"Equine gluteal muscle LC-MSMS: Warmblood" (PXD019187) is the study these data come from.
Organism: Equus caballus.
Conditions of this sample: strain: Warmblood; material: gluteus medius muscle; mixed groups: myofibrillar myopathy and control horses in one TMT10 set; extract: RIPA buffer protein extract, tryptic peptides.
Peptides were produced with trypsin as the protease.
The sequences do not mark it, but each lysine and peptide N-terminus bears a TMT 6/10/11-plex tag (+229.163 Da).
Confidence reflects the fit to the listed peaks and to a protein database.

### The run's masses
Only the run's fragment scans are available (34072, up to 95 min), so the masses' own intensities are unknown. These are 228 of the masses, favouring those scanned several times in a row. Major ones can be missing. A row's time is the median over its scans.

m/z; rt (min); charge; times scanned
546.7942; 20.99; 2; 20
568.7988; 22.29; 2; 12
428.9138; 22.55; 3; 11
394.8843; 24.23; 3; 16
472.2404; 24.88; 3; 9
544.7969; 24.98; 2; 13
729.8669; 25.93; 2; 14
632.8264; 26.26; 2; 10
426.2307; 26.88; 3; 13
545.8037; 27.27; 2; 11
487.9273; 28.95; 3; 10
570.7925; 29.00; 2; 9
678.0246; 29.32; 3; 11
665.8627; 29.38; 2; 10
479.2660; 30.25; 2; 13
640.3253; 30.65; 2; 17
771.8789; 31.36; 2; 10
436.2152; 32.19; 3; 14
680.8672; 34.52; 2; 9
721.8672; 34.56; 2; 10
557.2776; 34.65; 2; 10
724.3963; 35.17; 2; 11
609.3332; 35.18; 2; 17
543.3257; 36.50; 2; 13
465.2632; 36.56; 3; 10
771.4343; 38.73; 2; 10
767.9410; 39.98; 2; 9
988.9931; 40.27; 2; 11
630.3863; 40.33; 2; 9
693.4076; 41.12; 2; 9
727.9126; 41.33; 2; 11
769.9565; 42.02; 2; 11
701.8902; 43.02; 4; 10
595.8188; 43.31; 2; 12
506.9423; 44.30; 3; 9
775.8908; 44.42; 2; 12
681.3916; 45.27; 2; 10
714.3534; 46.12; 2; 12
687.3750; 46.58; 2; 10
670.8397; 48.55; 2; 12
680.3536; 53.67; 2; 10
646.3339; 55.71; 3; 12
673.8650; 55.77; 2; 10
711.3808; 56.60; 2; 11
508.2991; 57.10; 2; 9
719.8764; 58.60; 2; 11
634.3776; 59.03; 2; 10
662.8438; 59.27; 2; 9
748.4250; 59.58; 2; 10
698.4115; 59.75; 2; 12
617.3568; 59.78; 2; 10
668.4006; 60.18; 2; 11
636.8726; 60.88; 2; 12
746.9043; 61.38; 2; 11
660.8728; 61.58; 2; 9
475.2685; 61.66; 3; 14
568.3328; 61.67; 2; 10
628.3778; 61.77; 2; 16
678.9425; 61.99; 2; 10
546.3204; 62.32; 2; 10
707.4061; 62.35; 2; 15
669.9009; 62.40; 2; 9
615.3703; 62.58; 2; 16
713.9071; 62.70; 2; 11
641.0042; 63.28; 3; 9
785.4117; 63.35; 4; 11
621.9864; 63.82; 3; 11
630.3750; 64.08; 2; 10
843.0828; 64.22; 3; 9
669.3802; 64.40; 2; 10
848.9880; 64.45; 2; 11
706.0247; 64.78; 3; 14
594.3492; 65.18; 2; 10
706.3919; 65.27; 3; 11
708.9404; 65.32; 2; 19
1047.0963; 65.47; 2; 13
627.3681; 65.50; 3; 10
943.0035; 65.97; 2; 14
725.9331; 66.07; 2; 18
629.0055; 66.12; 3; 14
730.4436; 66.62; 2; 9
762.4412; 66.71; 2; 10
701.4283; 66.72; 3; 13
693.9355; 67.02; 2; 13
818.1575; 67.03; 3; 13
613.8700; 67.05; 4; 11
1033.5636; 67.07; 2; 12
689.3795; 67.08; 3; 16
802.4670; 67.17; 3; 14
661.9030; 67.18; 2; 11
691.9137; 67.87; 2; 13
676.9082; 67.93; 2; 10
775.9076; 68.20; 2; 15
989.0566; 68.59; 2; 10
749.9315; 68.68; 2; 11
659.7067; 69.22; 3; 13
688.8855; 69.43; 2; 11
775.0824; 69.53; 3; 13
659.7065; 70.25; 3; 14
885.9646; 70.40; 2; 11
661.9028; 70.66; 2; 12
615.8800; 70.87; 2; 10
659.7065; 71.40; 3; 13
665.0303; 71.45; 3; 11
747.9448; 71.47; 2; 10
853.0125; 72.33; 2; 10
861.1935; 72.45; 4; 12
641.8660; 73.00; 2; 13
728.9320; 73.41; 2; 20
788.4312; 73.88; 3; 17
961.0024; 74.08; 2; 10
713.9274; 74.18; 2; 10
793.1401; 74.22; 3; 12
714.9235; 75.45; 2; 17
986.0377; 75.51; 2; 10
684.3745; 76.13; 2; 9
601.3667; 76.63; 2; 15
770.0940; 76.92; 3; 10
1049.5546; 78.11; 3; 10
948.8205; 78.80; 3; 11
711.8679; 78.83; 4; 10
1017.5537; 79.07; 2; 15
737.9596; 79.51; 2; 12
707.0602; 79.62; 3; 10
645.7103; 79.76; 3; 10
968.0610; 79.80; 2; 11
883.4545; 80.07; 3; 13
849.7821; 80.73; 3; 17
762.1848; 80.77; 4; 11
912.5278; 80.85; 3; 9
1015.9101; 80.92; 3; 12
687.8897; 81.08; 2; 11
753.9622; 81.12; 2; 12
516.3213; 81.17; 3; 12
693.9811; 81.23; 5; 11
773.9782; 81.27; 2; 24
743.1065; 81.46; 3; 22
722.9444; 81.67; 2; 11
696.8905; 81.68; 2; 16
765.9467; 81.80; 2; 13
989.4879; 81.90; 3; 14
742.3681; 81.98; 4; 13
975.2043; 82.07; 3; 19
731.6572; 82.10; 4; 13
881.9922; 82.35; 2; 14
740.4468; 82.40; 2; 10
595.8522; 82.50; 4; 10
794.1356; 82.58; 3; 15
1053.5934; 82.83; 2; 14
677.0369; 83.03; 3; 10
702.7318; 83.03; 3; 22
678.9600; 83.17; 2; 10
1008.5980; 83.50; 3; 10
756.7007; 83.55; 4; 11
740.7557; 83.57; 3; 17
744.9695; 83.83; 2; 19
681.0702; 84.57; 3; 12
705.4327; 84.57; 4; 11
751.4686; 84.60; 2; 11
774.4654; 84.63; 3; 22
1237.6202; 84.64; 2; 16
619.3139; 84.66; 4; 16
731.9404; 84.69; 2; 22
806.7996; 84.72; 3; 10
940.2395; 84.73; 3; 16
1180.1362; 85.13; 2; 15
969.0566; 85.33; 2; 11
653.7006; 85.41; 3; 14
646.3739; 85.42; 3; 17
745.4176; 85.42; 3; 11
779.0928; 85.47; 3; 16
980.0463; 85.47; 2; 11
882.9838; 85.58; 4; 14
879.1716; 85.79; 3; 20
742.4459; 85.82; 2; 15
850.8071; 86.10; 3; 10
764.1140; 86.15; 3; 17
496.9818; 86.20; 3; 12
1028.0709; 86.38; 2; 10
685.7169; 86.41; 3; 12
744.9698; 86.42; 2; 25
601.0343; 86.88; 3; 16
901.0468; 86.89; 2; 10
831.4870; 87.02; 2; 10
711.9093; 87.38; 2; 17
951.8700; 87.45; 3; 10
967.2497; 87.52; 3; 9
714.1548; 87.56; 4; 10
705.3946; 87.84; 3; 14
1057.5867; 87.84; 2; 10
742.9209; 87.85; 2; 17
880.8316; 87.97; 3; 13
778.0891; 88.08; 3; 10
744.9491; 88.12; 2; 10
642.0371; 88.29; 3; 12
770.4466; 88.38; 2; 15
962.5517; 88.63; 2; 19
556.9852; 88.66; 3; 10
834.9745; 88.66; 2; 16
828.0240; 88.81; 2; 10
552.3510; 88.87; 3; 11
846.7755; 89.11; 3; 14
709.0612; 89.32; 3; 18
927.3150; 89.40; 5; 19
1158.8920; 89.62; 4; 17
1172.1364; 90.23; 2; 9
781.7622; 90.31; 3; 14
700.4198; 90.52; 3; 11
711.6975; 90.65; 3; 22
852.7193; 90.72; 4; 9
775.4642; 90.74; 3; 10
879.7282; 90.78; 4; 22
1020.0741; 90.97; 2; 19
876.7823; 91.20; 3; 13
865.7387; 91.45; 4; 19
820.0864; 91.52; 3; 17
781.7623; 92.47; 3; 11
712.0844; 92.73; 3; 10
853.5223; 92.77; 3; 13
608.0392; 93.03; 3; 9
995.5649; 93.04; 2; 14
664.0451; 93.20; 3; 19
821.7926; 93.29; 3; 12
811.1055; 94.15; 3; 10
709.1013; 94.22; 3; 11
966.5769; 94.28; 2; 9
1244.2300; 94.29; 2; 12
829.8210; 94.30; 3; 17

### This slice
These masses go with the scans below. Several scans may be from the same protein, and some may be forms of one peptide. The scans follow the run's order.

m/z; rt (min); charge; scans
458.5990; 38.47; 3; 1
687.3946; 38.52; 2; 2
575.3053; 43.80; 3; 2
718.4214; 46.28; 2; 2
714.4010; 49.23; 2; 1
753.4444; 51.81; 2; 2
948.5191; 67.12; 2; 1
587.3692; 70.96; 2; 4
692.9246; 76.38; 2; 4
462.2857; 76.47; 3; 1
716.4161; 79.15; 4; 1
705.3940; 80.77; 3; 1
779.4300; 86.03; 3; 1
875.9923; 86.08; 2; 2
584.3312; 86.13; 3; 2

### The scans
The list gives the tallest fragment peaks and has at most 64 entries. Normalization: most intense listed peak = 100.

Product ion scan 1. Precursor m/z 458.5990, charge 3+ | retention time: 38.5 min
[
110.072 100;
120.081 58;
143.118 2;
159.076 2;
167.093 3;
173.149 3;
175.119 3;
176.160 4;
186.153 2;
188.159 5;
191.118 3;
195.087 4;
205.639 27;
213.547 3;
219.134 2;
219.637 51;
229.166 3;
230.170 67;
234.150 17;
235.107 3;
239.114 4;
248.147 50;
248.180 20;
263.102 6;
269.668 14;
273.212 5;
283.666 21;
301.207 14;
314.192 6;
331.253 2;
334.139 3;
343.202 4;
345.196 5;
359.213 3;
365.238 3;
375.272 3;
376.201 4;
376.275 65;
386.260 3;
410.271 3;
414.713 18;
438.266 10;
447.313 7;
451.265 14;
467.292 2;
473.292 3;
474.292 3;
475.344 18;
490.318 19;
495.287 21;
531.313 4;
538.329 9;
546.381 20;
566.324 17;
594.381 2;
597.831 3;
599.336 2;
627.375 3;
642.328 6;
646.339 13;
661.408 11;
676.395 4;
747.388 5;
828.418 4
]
Assignments: 376.28 = y1 +K, 475.34 = y2 +V, 546.38 = y3 +A, 661.41 = y4 +D, 301.21 = b1 +A, 438.27 = b2 +H, 219.64 = b2 2+, 495.29 = b3 +G, 248.15 = b3 2+, 566.32 = b4 +A, 283.67 = b4 2+, 828.42 = b6 +FD, 414.71 = b6 2+, 273.21 = a1, 410.27 = a2, 467.29 = a3, 538.33 = a4, 167.09 = HG-CO internal, 195.09 = HG internal, 235.11 = FD-CO internal, 263.10 = FD internal, 334.14 = AFD internal, 110.07 = imm(H), 120.08 = imm(F), 230.17 = whole tag
Peptide: AHGAFDAVK
Confidence: 99%
Protein: C-1-tetrahydrofolate synthase, cytoplasmic (MTHFD1, A0A9L0SVF2)

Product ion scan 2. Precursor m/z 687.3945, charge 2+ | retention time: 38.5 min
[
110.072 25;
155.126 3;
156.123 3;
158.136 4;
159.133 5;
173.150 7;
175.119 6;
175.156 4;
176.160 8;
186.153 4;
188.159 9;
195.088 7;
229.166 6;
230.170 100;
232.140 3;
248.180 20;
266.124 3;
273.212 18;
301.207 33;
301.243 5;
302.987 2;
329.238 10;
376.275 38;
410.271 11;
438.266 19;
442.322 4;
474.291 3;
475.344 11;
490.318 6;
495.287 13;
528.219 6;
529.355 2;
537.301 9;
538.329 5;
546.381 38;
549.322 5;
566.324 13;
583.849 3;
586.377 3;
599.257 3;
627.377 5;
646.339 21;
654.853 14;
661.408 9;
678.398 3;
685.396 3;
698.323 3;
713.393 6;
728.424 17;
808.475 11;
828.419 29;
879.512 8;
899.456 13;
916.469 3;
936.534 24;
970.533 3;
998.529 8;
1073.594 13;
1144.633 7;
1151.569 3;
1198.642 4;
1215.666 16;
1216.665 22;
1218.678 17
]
The same neutral mass as scan 1, in a different charge state and at about the same time. Recurring here: that scan's b2, b3, b4, b6, y1, y2, y3 and y4.
Assignments: 376.28 = y1 +K, 475.34 = y2 +V, 546.38 = y3 +A, 661.41 = y4 +D, 808.48 = y5 +F, 879.51 = y6 +A, 936.53 = y7 +G, 1073.59 = y8 +H, 537.30 = y8 2+, 301.21 = b1 +A, 438.27 = b2 +H, 495.29 = b3 +G, 566.32 = b4 +A, 713.39 = b5 +F, 828.42 = b6 +D, 899.46 = b7 +A, 998.53 = b8 +V, 529.36 = y3-NH3, 273.21 = a1, 410.27 = a2, 538.33 = a4, 685.40 = a5, 970.53 = a8, 678.40 = precursor-H2O 2+, 195.09 = HG internal, 266.12 = HGA internal, 110.07 = imm(H), 230.17 = whole tag
Peptide: AHGAFDAVK
Confidence: 99%
Protein: C-1-tetrahydrofolate synthase, cytoplasmic (MTHFD1, A0A9L0SVF2)

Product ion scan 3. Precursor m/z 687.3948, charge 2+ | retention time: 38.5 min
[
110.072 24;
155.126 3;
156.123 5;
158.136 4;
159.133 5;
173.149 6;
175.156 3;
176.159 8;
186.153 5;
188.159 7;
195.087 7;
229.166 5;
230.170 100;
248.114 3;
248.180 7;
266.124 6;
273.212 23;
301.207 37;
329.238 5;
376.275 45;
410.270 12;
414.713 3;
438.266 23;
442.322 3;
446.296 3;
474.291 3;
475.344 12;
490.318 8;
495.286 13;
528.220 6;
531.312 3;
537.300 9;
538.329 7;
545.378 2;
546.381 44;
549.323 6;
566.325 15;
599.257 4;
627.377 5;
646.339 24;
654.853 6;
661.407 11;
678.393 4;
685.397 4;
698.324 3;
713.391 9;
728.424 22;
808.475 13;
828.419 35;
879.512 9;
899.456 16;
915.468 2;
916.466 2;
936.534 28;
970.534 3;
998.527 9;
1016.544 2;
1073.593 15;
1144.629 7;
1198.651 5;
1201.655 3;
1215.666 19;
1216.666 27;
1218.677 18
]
Same neutral mass as scan 1, in a different charge state and at about the same time. Recurring here: that scan's b3, b4, b6, b6 2+, y1, y2, y3 and y4.
Assignments: 376.28 = y1 +K, 475.34 = y2 +V, 546.38 = y3 +A, 661.41 = y4 +D, 808.48 = y5 +F, 879.51 = y6 +A, 936.53 = y7 +G, 1073.59 = y8 +H, 537.30 = y8 2+, 301.21 = b1 +A, 438.27 = b2 +H, 495.29 = b3 +G, 566.33 = b4 +A, 713.39 = b5 +F, 828.42 = b6 +D, 414.71 = b6 2+, 899.46 = b7 +A, 998.53 = b8 +V, 273.21 = a1, 410.27 = a2, 538.33 = a4, 685.40 = a5, 970.53 = a8, 678.39 = precursor-H2O 2+, 195.09 = HG internal, 266.12 = HGA internal, 110.07 = imm(H), 230.17 = whole tag
Peptide: AHGAFDAVK
Confidence: 99%
Protein: C-1-tetrahydrofolate synthase, cytoplasmic (MTHFD1, A0A9L0SVF2)

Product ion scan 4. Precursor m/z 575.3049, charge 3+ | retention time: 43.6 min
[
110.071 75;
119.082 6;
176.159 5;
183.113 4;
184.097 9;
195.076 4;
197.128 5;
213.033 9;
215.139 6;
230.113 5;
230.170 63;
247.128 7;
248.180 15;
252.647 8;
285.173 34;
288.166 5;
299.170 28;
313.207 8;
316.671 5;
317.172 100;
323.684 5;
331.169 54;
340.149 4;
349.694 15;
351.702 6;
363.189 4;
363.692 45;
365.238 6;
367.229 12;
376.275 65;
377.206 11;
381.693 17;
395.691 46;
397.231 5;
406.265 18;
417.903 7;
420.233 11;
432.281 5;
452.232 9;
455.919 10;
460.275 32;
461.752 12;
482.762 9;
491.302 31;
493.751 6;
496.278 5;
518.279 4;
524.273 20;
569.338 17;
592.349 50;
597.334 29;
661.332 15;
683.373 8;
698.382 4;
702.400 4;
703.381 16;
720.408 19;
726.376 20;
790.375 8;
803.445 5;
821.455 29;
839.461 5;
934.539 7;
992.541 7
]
Assignments: 376.28 = y1 +K, 491.30 = y2 +D, 592.35 = y3 +T, 720.41 = y4 +Q, 821.46 = y5 +T, 934.54 = y6 +L, 377.21 = b1 +M[Oxidation], 524.27 = b2 +F, 661.33 = b3 +H, 331.17 = b3 2+, 790.38 = b4 +E, 395.69 = b4 2+, 452.23 = b5 2+ +L, 288.17 = y3-NH3 2+, 702.40 = y4-H2O, 703.38 = y4-NH3, 351.70 = y4-H2O 2+, 803.45 = y5-H2O, 460.28 = b2-CH4SO, 597.33 = b3-CH4SO, 726.38 = b4-CH4SO, 839.46 = b5-CH4SO, 493.75 = b6-H2O 2+, 496.28 = a2, 197.13 = LT-H2O internal, 215.14 = LT internal, 230.11 = TQ internal, 110.07 = imm(H), 230.17 = whole tag
Peptide: M[Oxidation]FHELTQTDK
Confidence: 99%
Protein: C-1-tetrahydrofolate synthase, cytoplasmic (MTHFD1, A0A9L0SVF2)

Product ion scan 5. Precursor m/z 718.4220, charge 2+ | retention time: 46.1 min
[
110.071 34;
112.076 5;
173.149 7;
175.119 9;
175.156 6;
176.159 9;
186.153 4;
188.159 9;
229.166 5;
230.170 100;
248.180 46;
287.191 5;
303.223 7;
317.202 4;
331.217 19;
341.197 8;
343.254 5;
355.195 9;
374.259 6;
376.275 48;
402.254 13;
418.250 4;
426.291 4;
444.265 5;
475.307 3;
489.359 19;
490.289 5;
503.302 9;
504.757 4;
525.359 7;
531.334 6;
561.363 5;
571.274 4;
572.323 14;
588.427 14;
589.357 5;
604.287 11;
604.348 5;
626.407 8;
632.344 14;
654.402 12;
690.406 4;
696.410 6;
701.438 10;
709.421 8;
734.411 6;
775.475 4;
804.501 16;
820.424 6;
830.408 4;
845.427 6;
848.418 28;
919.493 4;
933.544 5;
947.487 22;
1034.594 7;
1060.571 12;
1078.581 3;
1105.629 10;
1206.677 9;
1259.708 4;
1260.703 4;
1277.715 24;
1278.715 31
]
Assignments: 376.28 = y1 +K, 489.36 = y2 +L, 588.43 = y3 +V, 804.50 = y5 +SE, 933.54 = y6 +E, 1034.59 = y7 +T, 1105.63 = y8 +A, 331.22 = b1 +T, 402.25 = b2 +A, 503.30 = b3 +T, 632.34 = b4 +E, 848.42 = b6 +SE, 947.49 = b7 +V, 1060.57 = b8 +L, 830.41 = b6-H2O, 303.22 = a1, 374.26 = a2, 475.31 = a3, 604.35 = a4, 820.42 = a6, 919.49 = a7, 709.42 = precursor-H2O 2+, 230.17 = whole tag
Peptide: TATESEVLK
Confidence: 99%
Protein: C-1-tetrahydrofolate synthase, cytoplasmic (MTHFD1, A0A9L0SVF2)

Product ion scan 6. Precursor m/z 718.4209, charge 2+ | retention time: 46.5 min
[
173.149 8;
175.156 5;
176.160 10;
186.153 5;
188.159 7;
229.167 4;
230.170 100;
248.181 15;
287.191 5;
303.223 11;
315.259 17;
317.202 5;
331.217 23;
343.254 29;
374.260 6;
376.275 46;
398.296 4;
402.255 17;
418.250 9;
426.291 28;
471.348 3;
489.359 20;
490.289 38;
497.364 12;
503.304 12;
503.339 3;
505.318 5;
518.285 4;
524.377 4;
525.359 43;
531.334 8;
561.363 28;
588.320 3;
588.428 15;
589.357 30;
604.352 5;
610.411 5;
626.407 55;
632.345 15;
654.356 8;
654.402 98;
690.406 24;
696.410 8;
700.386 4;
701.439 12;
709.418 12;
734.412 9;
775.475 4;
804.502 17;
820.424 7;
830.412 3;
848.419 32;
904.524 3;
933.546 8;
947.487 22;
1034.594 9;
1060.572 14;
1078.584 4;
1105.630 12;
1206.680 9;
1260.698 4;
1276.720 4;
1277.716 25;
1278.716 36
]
The same precursor as scan 5 and at about the same time. Shared peaks include scan 5's b8, y1, y2, y3, y5, y6, y7 and y8.
Assignments: 376.28 = y1 +K, 489.36 = y2 +L, 588.43 = y3 +V, 804.50 = y5 +SE, 933.55 = y6 +E, 1034.59 = y7 +T, 1105.63 = y8 +A, 331.22 = b1 +T, 402.26 = b2 +A, 503.30 = b3 +T, 632.35 = b4 +E, 848.42 = b6 +SE, 947.49 = b7 +V, 1060.57 = b8 +L, 471.35 = y2-H2O, 830.41 = b6-H2O, 303.22 = a1, 374.26 = a2, 604.35 = a4, 820.42 = a6, 709.42 = precursor-H2O 2+, 230.17 = whole tag
Peptide: TATESEVLK
Confidence: 99%
Protein: C-1-tetrahydrofolate synthase, cytoplasmic (MTHFD1, A0A9L0SVF2)

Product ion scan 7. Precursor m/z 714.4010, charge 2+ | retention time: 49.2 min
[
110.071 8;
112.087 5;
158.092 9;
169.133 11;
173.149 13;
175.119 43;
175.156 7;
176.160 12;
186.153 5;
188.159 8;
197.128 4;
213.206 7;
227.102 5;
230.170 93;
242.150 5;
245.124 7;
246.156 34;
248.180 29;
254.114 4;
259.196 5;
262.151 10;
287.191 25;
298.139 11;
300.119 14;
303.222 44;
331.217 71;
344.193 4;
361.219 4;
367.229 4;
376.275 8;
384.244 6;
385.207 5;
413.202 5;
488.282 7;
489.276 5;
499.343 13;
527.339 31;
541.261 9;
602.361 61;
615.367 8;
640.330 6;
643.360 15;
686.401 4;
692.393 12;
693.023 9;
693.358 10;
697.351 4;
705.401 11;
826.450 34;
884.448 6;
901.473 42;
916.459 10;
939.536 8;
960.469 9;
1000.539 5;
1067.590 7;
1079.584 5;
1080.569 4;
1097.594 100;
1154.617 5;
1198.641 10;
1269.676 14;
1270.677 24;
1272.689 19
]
Assignments: 175.12 = y1 +R, 262.15 = y2 +S, 361.22 = y3 +V, 489.28 = y4 +Q, 602.36 = y5 +I, 901.47 = y8 +PSD, 1000.54 = y9 +V, 1097.59 = y10 +P, 331.22 = b1 +T, 527.34 = b3 +PV, 826.45 = b6 +PSD, 939.54 = b7 +I, 1067.59 = b8 +Q, 158.09 = y1-NH3, 245.12 = y2-NH3, 344.19 = y3-NH3, 884.45 = y8-NH3, 1079.58 = y10-H2O, 1080.57 = y10-NH3, 303.22 = a1, 499.34 = a3, 705.40 = precursor-H2O 2+, 169.13 = PV-CO internal, 197.13 = PV internal, 242.15 = IQ internal, 300.12 = PSD internal, 413.20 = PSDI internal, 541.26 = PSDIQ internal, 640.33 = PSDIQV internal, 112.09 = imm(R-NH3), 230.17 = whole tag
Peptide: TPVPSDIQVSR
Confidence: 99%
Protein: C-1-tetrahydrofolate synthase, cytoplasmic (MTHFD1, A0A9L0SVF2)

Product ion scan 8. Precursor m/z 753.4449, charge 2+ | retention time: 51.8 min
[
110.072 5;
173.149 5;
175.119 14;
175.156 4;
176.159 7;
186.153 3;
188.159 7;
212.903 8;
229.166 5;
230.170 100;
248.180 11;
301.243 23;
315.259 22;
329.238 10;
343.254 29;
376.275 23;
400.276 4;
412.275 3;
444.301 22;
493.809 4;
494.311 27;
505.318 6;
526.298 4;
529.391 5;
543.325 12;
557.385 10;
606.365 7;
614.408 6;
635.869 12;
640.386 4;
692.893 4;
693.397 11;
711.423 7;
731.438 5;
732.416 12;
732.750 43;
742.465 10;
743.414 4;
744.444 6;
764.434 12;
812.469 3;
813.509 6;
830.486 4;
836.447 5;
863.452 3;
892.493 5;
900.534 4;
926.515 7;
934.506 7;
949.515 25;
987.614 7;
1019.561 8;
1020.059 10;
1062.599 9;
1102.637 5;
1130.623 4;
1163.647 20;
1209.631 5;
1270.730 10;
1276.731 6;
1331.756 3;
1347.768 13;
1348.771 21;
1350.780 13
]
Assignments: 376.28 = y1 +K, 505.32 = y2 +E, 606.37 = y3 +T, 693.40 = y4 +S, 764.43 = y5 +A, 892.49 = y6 +Q, 949.52 = y7 +G, 1062.60 = y8 +I, 1163.65 = y9 +T, 343.25 = b1 +I, 444.30 = b2 +T, 557.39 = b3 +I, 614.41 = b4 +G, 742.47 = b5 +Q, 813.51 = b6 +A, 900.53 = b7 +S, 1130.62 = b9 +TE, 315.26 = a1, 529.39 = a3, 744.44 = precursor-H2O 2+, 230.17 = whole tag
Peptide: ITIGQASTEK
Confidence: 99%
Protein: C-1-tetrahydrofolate synthase, cytoplasmic (MTHFD1, A0A9L0SVF2)
Likely interfering peptide: VM[Oxidation]LGETNPADSKPGTIR, charge 3, m/z 754.08; its peaks: 175.12 = y1, 543.33 = y5, 987.61 = y7, 1102.64 = y8, 1270.73 = y10

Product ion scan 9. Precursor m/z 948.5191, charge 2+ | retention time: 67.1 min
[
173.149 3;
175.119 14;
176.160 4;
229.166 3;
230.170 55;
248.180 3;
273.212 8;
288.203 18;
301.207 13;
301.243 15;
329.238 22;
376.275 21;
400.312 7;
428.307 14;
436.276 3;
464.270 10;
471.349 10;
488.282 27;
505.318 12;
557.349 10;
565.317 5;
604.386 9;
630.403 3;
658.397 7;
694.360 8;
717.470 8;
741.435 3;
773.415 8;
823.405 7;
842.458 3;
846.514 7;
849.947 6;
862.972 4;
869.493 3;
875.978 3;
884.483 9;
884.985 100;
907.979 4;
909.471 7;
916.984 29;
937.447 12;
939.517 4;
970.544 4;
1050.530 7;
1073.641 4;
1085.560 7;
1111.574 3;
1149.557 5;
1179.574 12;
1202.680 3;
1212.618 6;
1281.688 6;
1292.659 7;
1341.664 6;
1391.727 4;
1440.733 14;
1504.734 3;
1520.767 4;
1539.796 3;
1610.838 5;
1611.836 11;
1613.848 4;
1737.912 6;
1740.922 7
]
Assignments: 376.28 = y1 +K, 505.32 = y2 +E, 604.39 = y3 +V, 717.47 = y4 +L, 846.51 = y5 +E, 1073.64 = y7 +NL, 1202.68 = y8 +E, 301.21 = b1 +A, 464.27 = b2 +Y, 565.32 = b3 +T, 694.36 = b4 +E, 823.41 = b5 +E, 937.45 = b6 +N, 1050.53 = b7 +L, 1179.57 = b8 +E, 1292.66 = b9 +L, 1391.73 = b10 +V, 1520.77 = b11 +E, 273.21 = a1, 436.28 = a2, 939.52 = precursor-H2O 2+, 230.17 = whole tag
Peptide: AYTEENLELVEK
Confidence: 99%
Protein: C-1-tetrahydrofolate synthase, cytoplasmic (MTHFD1, A0A9L0SVF2)

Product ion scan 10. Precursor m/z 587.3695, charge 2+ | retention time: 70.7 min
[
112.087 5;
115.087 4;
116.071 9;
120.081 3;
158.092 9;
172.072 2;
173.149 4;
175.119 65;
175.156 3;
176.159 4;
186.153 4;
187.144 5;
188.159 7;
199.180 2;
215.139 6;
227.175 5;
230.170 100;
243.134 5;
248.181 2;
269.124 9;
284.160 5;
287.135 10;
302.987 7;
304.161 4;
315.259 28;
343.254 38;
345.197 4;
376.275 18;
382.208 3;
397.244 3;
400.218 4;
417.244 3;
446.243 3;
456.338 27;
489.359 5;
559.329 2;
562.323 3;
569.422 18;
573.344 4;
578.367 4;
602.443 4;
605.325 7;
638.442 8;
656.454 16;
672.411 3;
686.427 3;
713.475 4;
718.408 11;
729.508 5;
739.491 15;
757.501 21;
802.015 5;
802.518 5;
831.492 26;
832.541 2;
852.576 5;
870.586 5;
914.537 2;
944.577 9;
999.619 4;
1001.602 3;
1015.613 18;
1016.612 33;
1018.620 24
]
Assignments: 175.12 = y1 +R, 304.16 = y2 +E, 417.24 = y3 +L, 605.33 = y5 +ST, 718.41 = y6 +L, 831.49 = y7 +L, 343.25 = b1 +I, 456.34 = b2 +L, 569.42 = b3 +L, 656.45 = b4 +S, 757.50 = b5 +T, 870.59 = b6 +L, 999.62 = b7 +E, 158.09 = y1-NH3, 287.14 = y2-NH3, 400.22 = y3-NH3, 638.44 = b4-H2O, 739.49 = b5-H2O, 852.58 = b6-H2O, 315.26 = a1, 729.51 = a5, 578.37 = precursor-H2O 2+, 187.14 = TL-CO internal, 199.18 = LL-CO internal, 215.14 = TL internal, 227.18 = LL internal, 243.13 = LE internal, 112.09 = imm(R-NH3), 230.17 = whole tag
Peptide: ILLSTLER
Confidence: 99%
Protein: C-1-tetrahydrofolate synthase, cytoplasmic (MTHFD1, A0A9L0SVF2)

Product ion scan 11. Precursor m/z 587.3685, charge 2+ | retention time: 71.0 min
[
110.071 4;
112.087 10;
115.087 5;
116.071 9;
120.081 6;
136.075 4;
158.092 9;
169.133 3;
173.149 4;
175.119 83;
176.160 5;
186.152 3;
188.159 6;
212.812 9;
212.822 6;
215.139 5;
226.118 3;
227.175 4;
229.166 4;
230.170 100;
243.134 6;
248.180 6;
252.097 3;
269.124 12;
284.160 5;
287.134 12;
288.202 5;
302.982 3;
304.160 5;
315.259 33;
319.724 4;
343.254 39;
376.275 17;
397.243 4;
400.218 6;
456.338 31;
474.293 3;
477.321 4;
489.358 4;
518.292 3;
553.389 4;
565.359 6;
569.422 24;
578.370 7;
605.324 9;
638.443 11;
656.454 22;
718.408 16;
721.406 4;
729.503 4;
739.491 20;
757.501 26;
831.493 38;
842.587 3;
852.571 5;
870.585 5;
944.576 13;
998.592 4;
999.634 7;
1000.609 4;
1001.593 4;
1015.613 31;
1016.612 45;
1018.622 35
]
Same precursor as scan 10 and at about the same time. The peaks in common include scan 10's b5, b6, b7, y1, y2, y5, y6 and y7.
Assignments: 175.12 = y1 +R, 304.16 = y2 +E, 518.29 = y4 +TL, 605.32 = y5 +S, 718.41 = y6 +L, 831.49 = y7 +L, 343.25 = b1 +I, 456.34 = b2 +L, 569.42 = b3 +L, 656.45 = b4 +S, 757.50 = b5 +T, 870.59 = b6 +L, 999.63 = b7 +E, 158.09 = y1-NH3, 287.13 = y2-NH3, 400.22 = y3-NH3, 638.44 = b4-H2O, 739.49 = b5-H2O, 852.57 = b6-H2O, 315.26 = a1, 729.50 = a5, 842.59 = a6, 578.37 = precursor-H2O 2+, 215.14 = TL internal, 227.18 = LL internal, 243.13 = LE internal, 112.09 = imm(R-NH3), 230.17 = whole tag
Peptide: ILLSTLER
Confidence: 99%
Protein: C-1-tetrahydrofolate synthase, cytoplasmic (MTHFD1, A0A9L0SVF2)

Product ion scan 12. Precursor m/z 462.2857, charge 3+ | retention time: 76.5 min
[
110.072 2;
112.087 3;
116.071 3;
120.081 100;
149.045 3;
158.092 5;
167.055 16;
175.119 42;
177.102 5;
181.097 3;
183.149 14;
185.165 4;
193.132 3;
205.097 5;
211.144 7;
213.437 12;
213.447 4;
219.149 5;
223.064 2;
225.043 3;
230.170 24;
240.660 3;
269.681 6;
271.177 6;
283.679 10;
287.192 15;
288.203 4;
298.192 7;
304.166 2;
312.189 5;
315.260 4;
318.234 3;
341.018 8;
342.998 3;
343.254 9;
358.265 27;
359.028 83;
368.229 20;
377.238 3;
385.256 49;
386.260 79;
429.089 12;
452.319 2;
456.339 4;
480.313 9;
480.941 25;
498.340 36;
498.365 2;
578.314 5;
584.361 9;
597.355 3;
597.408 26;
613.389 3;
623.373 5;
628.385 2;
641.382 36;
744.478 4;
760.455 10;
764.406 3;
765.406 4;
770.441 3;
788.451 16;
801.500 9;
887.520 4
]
Assignments: 175.12 = y1 +R, 288.20 = y2 +I, 385.26 = y3 +P, 193.13 = y3 2+, 498.34 = y4 +L, 597.41 = y5 +V, 744.48 = y6 +F, 801.50 = y7 +G, 287.19 = b1 +G, 386.26 = b2 +V, 584.36 = b4 +PT, 641.38 = b5 +G, 788.45 = b6 +F, 887.52 = b7 +V, 158.09 = y1-NH3, 271.18 = y2-NH3, 368.23 = y3-NH3, 623.37 = b5-H2O, 770.44 = b6-H2O, 358.27 = a2, 613.39 = a5, 760.46 = a6, 177.10 = GF-CO internal, 183.15 = LP-CO internal, 205.10 = GF internal, 211.14 = LP internal, 304.17 = GFV internal, 112.09 = imm(R-NH3), 120.08 = imm(F), 230.17 = whole tag
Peptide: GVPTGFVLPIR
Confidence: 99%
Protein: C-1-tetrahydrofolate synthase, cytoplasmic (MTHFD1, A0A9L0SVF2)

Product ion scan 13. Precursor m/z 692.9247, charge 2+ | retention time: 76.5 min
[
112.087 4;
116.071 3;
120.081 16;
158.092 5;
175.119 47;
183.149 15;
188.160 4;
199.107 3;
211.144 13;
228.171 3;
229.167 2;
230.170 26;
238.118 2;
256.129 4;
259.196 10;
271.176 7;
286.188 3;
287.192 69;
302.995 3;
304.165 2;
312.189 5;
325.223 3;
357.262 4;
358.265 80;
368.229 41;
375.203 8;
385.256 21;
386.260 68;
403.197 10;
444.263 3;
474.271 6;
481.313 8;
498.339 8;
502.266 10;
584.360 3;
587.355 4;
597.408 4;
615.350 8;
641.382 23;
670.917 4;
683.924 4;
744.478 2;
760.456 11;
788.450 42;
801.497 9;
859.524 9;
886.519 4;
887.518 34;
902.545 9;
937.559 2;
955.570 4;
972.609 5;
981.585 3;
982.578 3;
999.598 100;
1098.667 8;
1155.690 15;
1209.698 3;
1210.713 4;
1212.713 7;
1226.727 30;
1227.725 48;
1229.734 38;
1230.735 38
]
Same neutral mass as scan 12, at another charge and at about the same time. Shared peaks include that scan's b6, b7, y1, y3, y4, y5, y6 and y7.
Assignments: 175.12 = y1 +R, 385.26 = y3 +PI, 498.34 = y4 +L, 597.41 = y5 +V, 744.48 = y6 +F, 801.50 = y7 +G, 902.55 = y8 +T, 999.60 = y9 +P, 1098.67 = y10 +V, 287.19 = b1 +G, 386.26 = b2 +V, 584.36 = b4 +PT, 641.38 = b5 +G, 788.45 = b6 +F, 887.52 = b7 +V, 158.09 = y1-NH3, 271.18 = y2-NH3, 368.23 = y3-NH3, 481.31 = y4-NH3, 981.59 = y9-H2O, 259.20 = a1, 358.27 = a2, 760.46 = a6, 859.52 = a7, 683.92 = precursor-H2O 2+, 183.15 = LP-CO internal, 199.11 = PT internal, 211.14 = LP internal, 238.12 = PTG-H2O internal, 256.13 = PTG internal, 304.17 = GFV internal, 403.20 = PTGF internal, 502.27 = PTGFV internal, 615.35 = PTGFVL internal, 112.09 = imm(R-NH3), 120.08 = imm(F), 230.17 = whole tag
Peptide: GVPTGFVLPIR
Confidence: 99%
Protein: C-1-tetrahydrofolate synthase, cytoplasmic (MTHFD1, A0A9L0SVF2)

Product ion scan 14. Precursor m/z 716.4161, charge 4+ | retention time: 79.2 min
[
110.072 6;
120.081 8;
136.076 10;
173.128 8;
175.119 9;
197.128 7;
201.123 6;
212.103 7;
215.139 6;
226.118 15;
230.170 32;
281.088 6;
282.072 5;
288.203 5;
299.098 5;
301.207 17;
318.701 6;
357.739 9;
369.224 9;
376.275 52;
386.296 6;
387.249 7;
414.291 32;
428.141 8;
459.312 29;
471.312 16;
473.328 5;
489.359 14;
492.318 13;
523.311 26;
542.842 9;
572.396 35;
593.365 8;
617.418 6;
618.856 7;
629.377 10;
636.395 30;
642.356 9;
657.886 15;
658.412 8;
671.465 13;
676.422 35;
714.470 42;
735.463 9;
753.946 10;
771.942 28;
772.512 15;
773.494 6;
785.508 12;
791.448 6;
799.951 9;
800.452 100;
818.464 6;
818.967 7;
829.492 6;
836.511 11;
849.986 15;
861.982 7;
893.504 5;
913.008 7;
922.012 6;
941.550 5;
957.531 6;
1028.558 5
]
Assignments: 376.28 = y1 +K, 523.31 = y2 +M[Oxidation], 636.40 = y3 +L, 318.70 = y3 2+, 735.46 = y4 +V, 836.51 = y5 +T, 773.49 = b3 +KGE, 387.25 = b3 2+, 492.32 = b5 2+ +PI, 542.84 = b6 2+ +T, 593.37 = b7 2+ +T, 657.89 = b8 2+ +E, 771.94 = b10 2+ +DL, 800.45 = b11 2+ +G, 849.99 = b12 2+ +V, 893.50 = b13 2+ +S, 922.01 = b14 2+ +G, 957.53 = b15 2+ +A, 459.31 = y2-CH4SO, 572.40 = y3-CH4SO, 671.47 = y4-CH4SO, 772.51 = y5-CH4SO, 791.45 = b11-H2O 2+, 913.01 = b14-H2O 2+, 173.13 = TV-CO internal, 197.13 = IT-H2O internal, 201.12 = TV internal, 215.14 = IT internal, 230.17 = whole tag
Peptide: KGEPITTEDLGVSGALTVLM[Oxidation]K
Confidence: 99%
Protein: C-1-tetrahydrofolate synthase, cytoplasmic (MTHFD1, A0A9L0SVF2)

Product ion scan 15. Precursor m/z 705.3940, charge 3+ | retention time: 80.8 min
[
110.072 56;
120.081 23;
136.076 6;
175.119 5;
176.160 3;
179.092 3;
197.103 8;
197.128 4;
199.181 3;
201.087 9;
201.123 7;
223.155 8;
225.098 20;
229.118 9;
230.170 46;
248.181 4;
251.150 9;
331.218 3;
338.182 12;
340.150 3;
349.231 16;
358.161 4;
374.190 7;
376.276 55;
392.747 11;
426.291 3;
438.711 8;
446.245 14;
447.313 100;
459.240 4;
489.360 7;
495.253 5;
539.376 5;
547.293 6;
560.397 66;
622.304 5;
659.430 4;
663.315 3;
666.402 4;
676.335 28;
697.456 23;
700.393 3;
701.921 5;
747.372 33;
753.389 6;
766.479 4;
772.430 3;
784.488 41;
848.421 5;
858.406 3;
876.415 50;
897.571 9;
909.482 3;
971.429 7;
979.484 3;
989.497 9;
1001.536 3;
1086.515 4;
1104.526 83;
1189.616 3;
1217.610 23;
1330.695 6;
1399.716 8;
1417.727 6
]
Assignments: 376.28 = y1 +K, 447.31 = y2 +A, 560.40 = y3 +L, 697.46 = y4 +H, 349.23 = y4 2+, 784.49 = y5 +S, 392.75 = y5 2+, 897.57 = y6 +I, 331.22 = b1 +T, 446.25 = b2 +D, 547.29 = b3 +T, 676.34 = b4 +E, 747.37 = b5 +A, 876.42 = b6 +E, 989.50 = b7 +L, 1104.53 = b8 +D, 1217.61 = b9 +L, 1330.70 = b10 +I, 1417.73 = b11 +S, 766.48 = y5-H2O, 858.41 = b6-H2O, 1086.52 = b8-H2O, 1399.72 = b11-H2O, 848.42 = a6, 1189.62 = a9, 197.10 = SH-CO internal, 201.09 = EA internal, 201.12 = IS internal, 223.16 = HL-CO internal, 225.10 = SH internal, 229.12 = LD internal, 251.15 = HL internal, 338.18 = ISH internal, 340.15 = ELD-H2O internal, 358.16 = ELD internal, 110.07 = imm(H), 230.17 = whole tag
Peptide: TDTEAELDLISHLAK
Confidence: 99%
Protein: C-1-tetrahydrofolate synthase, cytoplasmic (MTHFD1, A0A9L0SVF2)

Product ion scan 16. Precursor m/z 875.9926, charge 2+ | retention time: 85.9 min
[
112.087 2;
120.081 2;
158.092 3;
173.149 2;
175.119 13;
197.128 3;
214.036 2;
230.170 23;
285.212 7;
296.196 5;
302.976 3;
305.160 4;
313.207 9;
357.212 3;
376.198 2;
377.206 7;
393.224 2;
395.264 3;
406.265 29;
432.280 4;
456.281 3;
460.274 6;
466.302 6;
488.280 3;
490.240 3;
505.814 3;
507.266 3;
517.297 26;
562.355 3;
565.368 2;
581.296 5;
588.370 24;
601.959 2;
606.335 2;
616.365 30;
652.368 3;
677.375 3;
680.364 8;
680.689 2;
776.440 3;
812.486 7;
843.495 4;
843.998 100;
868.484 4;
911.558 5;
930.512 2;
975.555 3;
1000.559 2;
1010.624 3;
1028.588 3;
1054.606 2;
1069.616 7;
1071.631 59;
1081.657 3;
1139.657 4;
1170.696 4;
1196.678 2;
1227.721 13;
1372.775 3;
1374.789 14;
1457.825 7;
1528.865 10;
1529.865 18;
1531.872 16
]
Assignments: 175.12 = y1 +R, 393.22 = y3 +AF, 507.27 = y4 +N, 606.34 = y5 +V, 677.38 = y6 +A, 776.44 = y7 +V, 1071.63 = y10 +PVV, 1170.70 = y11 +V, 1227.72 = y12 +G, 1374.79 = y13 +F, 377.21 = b1 +M[Oxidation], 581.30 = b3 +FG, 680.36 = b4 +V, 975.56 = b7 +PVV, 158.09 = y1-NH3, 305.16 = y2-NH3, 376.20 = y3-NH3, 490.24 = y4-NH3, 1054.61 = y10-NH3, 460.27 = b2-CH4SO, 517.30 = b3-CH4SO, 616.37 = b4-CH4SO, 812.49 = b6-CH4SO, 911.56 = b7-CH4SO, 1010.62 = b8-CH4SO, 1081.66 = b9-CH4SO, 652.37 = a4, 844.00 = precursor-CH4SO 2+, 296.20 = VPV internal, 395.26 = VPVV internal, 466.30 = PVVVA internal, 565.37 = PVVVAV internal, 112.09 = imm(R-NH3), 120.08 = imm(F), 230.17 = whole tag
Peptide: M[Oxidation]FGVPVVVAVNAFR
Confidence: 99%
Protein: C-1-tetrahydrofolate synthase, cytoplasmic (MTHFD1, A0A9L0SVF2)

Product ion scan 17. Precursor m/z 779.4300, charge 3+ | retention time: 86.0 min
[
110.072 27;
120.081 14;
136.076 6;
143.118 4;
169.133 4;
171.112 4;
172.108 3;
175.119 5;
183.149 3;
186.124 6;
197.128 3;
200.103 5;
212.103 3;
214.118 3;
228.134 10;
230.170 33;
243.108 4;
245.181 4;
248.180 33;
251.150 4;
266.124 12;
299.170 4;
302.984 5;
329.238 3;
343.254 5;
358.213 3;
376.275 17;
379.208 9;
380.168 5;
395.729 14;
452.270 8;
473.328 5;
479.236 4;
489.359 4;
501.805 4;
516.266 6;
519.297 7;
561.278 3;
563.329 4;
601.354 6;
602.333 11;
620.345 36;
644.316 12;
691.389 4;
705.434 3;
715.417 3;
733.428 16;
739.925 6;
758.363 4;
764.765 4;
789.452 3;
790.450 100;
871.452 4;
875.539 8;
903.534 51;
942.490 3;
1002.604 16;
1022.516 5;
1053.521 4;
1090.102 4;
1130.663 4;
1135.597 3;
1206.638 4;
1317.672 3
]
Assignments: 644.32 = y5, 1022.52 = y9, 1135.60 = y10 +L, 1206.64 = y11 +A, 519.30 = b3 +STT, 620.35 = b4 +T, 733.43 = b5 +I, 790.45 = b6 +G, 903.53 = b7 +L, 1002.60 = b8 +V, 1130.66 = b9 +Q, 1317.67 = y12-NH3, 602.33 = b4-H2O, 715.42 = b5-H2O, 705.43 = a5, 875.54 = a7, 143.12 = IG-CO internal, 171.11 = IG internal, 172.11 = QA-CO internal, 186.12 = NV-CO internal, 200.10 = QA internal, 214.12 = NV internal, 228.13 = VQ internal, 243.11 = QN internal, 251.15 = HL internal, 266.12 = HQ internal, 299.17 = VQA internal, 379.21 = LHQ internal, 380.17 = HQN internal, 479.24 = HQNV internal, 516.27 = HLHQ internal, 110.07 = imm(H), 120.08 = imm(F), 230.17 = whole tag
Peptide: STTTIGLVQALGAHLHQNVF
Confidence: 99%
Protein: C-1-tetrahydrofolate synthase, cytoplasmic (MTHFD1, A0A9L0SVF2)

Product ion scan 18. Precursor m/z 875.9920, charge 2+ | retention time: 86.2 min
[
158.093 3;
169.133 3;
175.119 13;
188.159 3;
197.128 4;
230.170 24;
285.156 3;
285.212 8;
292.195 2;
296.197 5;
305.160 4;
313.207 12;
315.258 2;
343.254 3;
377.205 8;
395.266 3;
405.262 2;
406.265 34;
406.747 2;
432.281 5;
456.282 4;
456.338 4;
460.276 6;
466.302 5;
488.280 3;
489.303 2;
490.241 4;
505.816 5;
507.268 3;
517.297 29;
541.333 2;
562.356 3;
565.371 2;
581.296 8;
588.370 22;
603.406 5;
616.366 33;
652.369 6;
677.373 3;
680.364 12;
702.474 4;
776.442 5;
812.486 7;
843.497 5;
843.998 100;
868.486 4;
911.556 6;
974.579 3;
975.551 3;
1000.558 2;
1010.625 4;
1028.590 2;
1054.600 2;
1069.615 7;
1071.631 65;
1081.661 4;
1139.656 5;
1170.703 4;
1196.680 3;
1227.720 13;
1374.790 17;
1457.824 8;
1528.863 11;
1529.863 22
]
Same precursor as scan 16 and at about the same time. The peaks in common include scan 16's y1, y4, y6, y7, y10, y11, y12 and y13.
Assignments: 175.12 = y1 +R, 507.27 = y4 +NAF, 677.37 = y6 +AV, 776.44 = y7 +V, 974.58 = y9 +VV, 1071.63 = y10 +P, 1170.70 = y11 +V, 1227.72 = y12 +G, 1374.79 = y13 +F, 377.21 = b1 +M[Oxidation], 581.30 = b3 +FG, 680.36 = b4 +V, 975.55 = b7 +PVV, 158.09 = y1-NH3, 305.16 = y2-NH3, 490.24 = y4-NH3, 1054.60 = y10-NH3, 460.28 = b2-CH4SO, 517.30 = b3-CH4SO, 616.37 = b4-CH4SO, 812.49 = b6-CH4SO, 911.56 = b7-CH4SO, 1010.63 = b8-CH4SO, 1081.66 = b9-CH4SO, 652.37 = a4, 844.00 = precursor-CH4SO 2+, 285.16 = AVN internal, 296.20 = VPV internal, 395.27 = VPVV internal, 466.30 = PVVVA internal, 565.37 = PVVVAV internal, 230.17 = whole tag
Peptide: M[Oxidation]FGVPVVVAVNAFR
Confidence: 99%
Protein: C-1-tetrahydrofolate synthase, cytoplasmic (MTHFD1, A0A9L0SVF2)

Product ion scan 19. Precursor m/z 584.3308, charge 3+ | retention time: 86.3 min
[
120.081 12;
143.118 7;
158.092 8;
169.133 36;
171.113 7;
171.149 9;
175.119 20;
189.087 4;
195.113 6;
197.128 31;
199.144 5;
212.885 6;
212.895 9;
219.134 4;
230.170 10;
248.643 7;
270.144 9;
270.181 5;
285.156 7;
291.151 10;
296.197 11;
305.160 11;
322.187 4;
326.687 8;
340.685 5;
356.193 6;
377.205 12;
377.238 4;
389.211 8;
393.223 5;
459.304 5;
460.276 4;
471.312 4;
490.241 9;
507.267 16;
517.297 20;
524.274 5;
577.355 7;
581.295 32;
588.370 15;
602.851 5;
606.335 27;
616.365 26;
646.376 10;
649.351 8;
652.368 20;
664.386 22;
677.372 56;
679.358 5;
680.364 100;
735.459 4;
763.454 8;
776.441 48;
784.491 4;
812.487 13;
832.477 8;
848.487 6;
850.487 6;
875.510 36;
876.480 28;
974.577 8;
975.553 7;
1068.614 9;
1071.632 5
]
The same neutral mass as scan 16, at another charge and at about the same time. Recurring here: scan 16's b7, y1, y3, y4, y5, y6, y7 and y10.
Assignments: 175.12 = y1 +R, 322.19 = y2 +F, 393.22 = y3 +A, 507.27 = y4 +N, 606.34 = y5 +V, 677.37 = y6 +A, 776.44 = y7 +V, 875.51 = y8 +V, 974.58 = y9 +V, 1071.63 = y10 +P, 377.21 = b1 +M[Oxidation], 524.27 = b2 +F, 581.30 = b3 +G, 680.36 = b4 +V, 876.48 = b6 +PV, 975.55 = b7 +V, 158.09 = y1-NH3, 305.16 = y2-NH3, 490.24 = y4-NH3, 460.28 = b2-CH4SO, 517.30 = b3-CH4SO, 616.37 = b4-CH4SO, 812.49 = b6-CH4SO, 652.37 = a4, 848.49 = a6, 143.12 = VA-CO internal, 169.13 = VP-CO internal, 171.11 = VA internal, 171.15 = VV-CO internal, 197.13 = VP internal, 199.14 = VV internal, 270.18 = VVA internal, 285.16 = AVN internal, 296.20 = VPV internal, 356.19 = AVNA internal, 120.08 = imm(F), 230.17 = whole tag
Peptide: M[Oxidation]FGVPVVVAVNAFR
Confidence: 99%
Protein: C-1-tetrahydrofolate synthase, cytoplasmic (MTHFD1, A0A9L0SVF2)

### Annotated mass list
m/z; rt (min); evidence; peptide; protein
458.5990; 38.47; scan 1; AHGAFDAVK; MTHFD1
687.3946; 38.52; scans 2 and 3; AHGAFDAVK; MTHFD1
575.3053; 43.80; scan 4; M[Oxidation]FHELTQTDK; MTHFD1
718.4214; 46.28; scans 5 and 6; TATESEVLK; MTHFD1
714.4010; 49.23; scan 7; TPVPSDIQVSR; MTHFD1
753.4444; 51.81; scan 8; ITIGQASTEK; MTHFD1
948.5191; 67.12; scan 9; AYTEENLELVEK; MTHFD1
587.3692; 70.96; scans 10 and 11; ILLSTLER; MTHFD1
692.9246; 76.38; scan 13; GVPTGFVLPIR; MTHFD1
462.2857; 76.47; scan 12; GVPTGFVLPIR; MTHFD1
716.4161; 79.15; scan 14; KGEPITTEDLGVSGALTVLM[Oxidation]K; MTHFD1
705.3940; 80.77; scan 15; TDTEAELDLISHLAK; MTHFD1
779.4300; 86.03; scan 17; STTTIGLVQALGAHLHQNVF; MTHFD1
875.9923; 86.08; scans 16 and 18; M[Oxidation]FGVPVVVAVNAFR; MTHFD1
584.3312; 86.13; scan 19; M[Oxidation]FGVPVVVAVNAFR; MTHFD1

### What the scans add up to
- Scans 1, 2, 3, 4, 5, 6, 7, 8, 9, 10, 11, 12, 13, 14, 15, 16, 17, 18 and 19: 12 peptides of C-1-tetrahydrofolate synthase, cytoplasmic (MTHFD1, A0A9L0SVF2). These scans cover residues 75-83, 314-324, 355-362, 387-406, 464-473, 544-553, 596-616, 722-733, 747-784 and 879-889 of its 941 residues.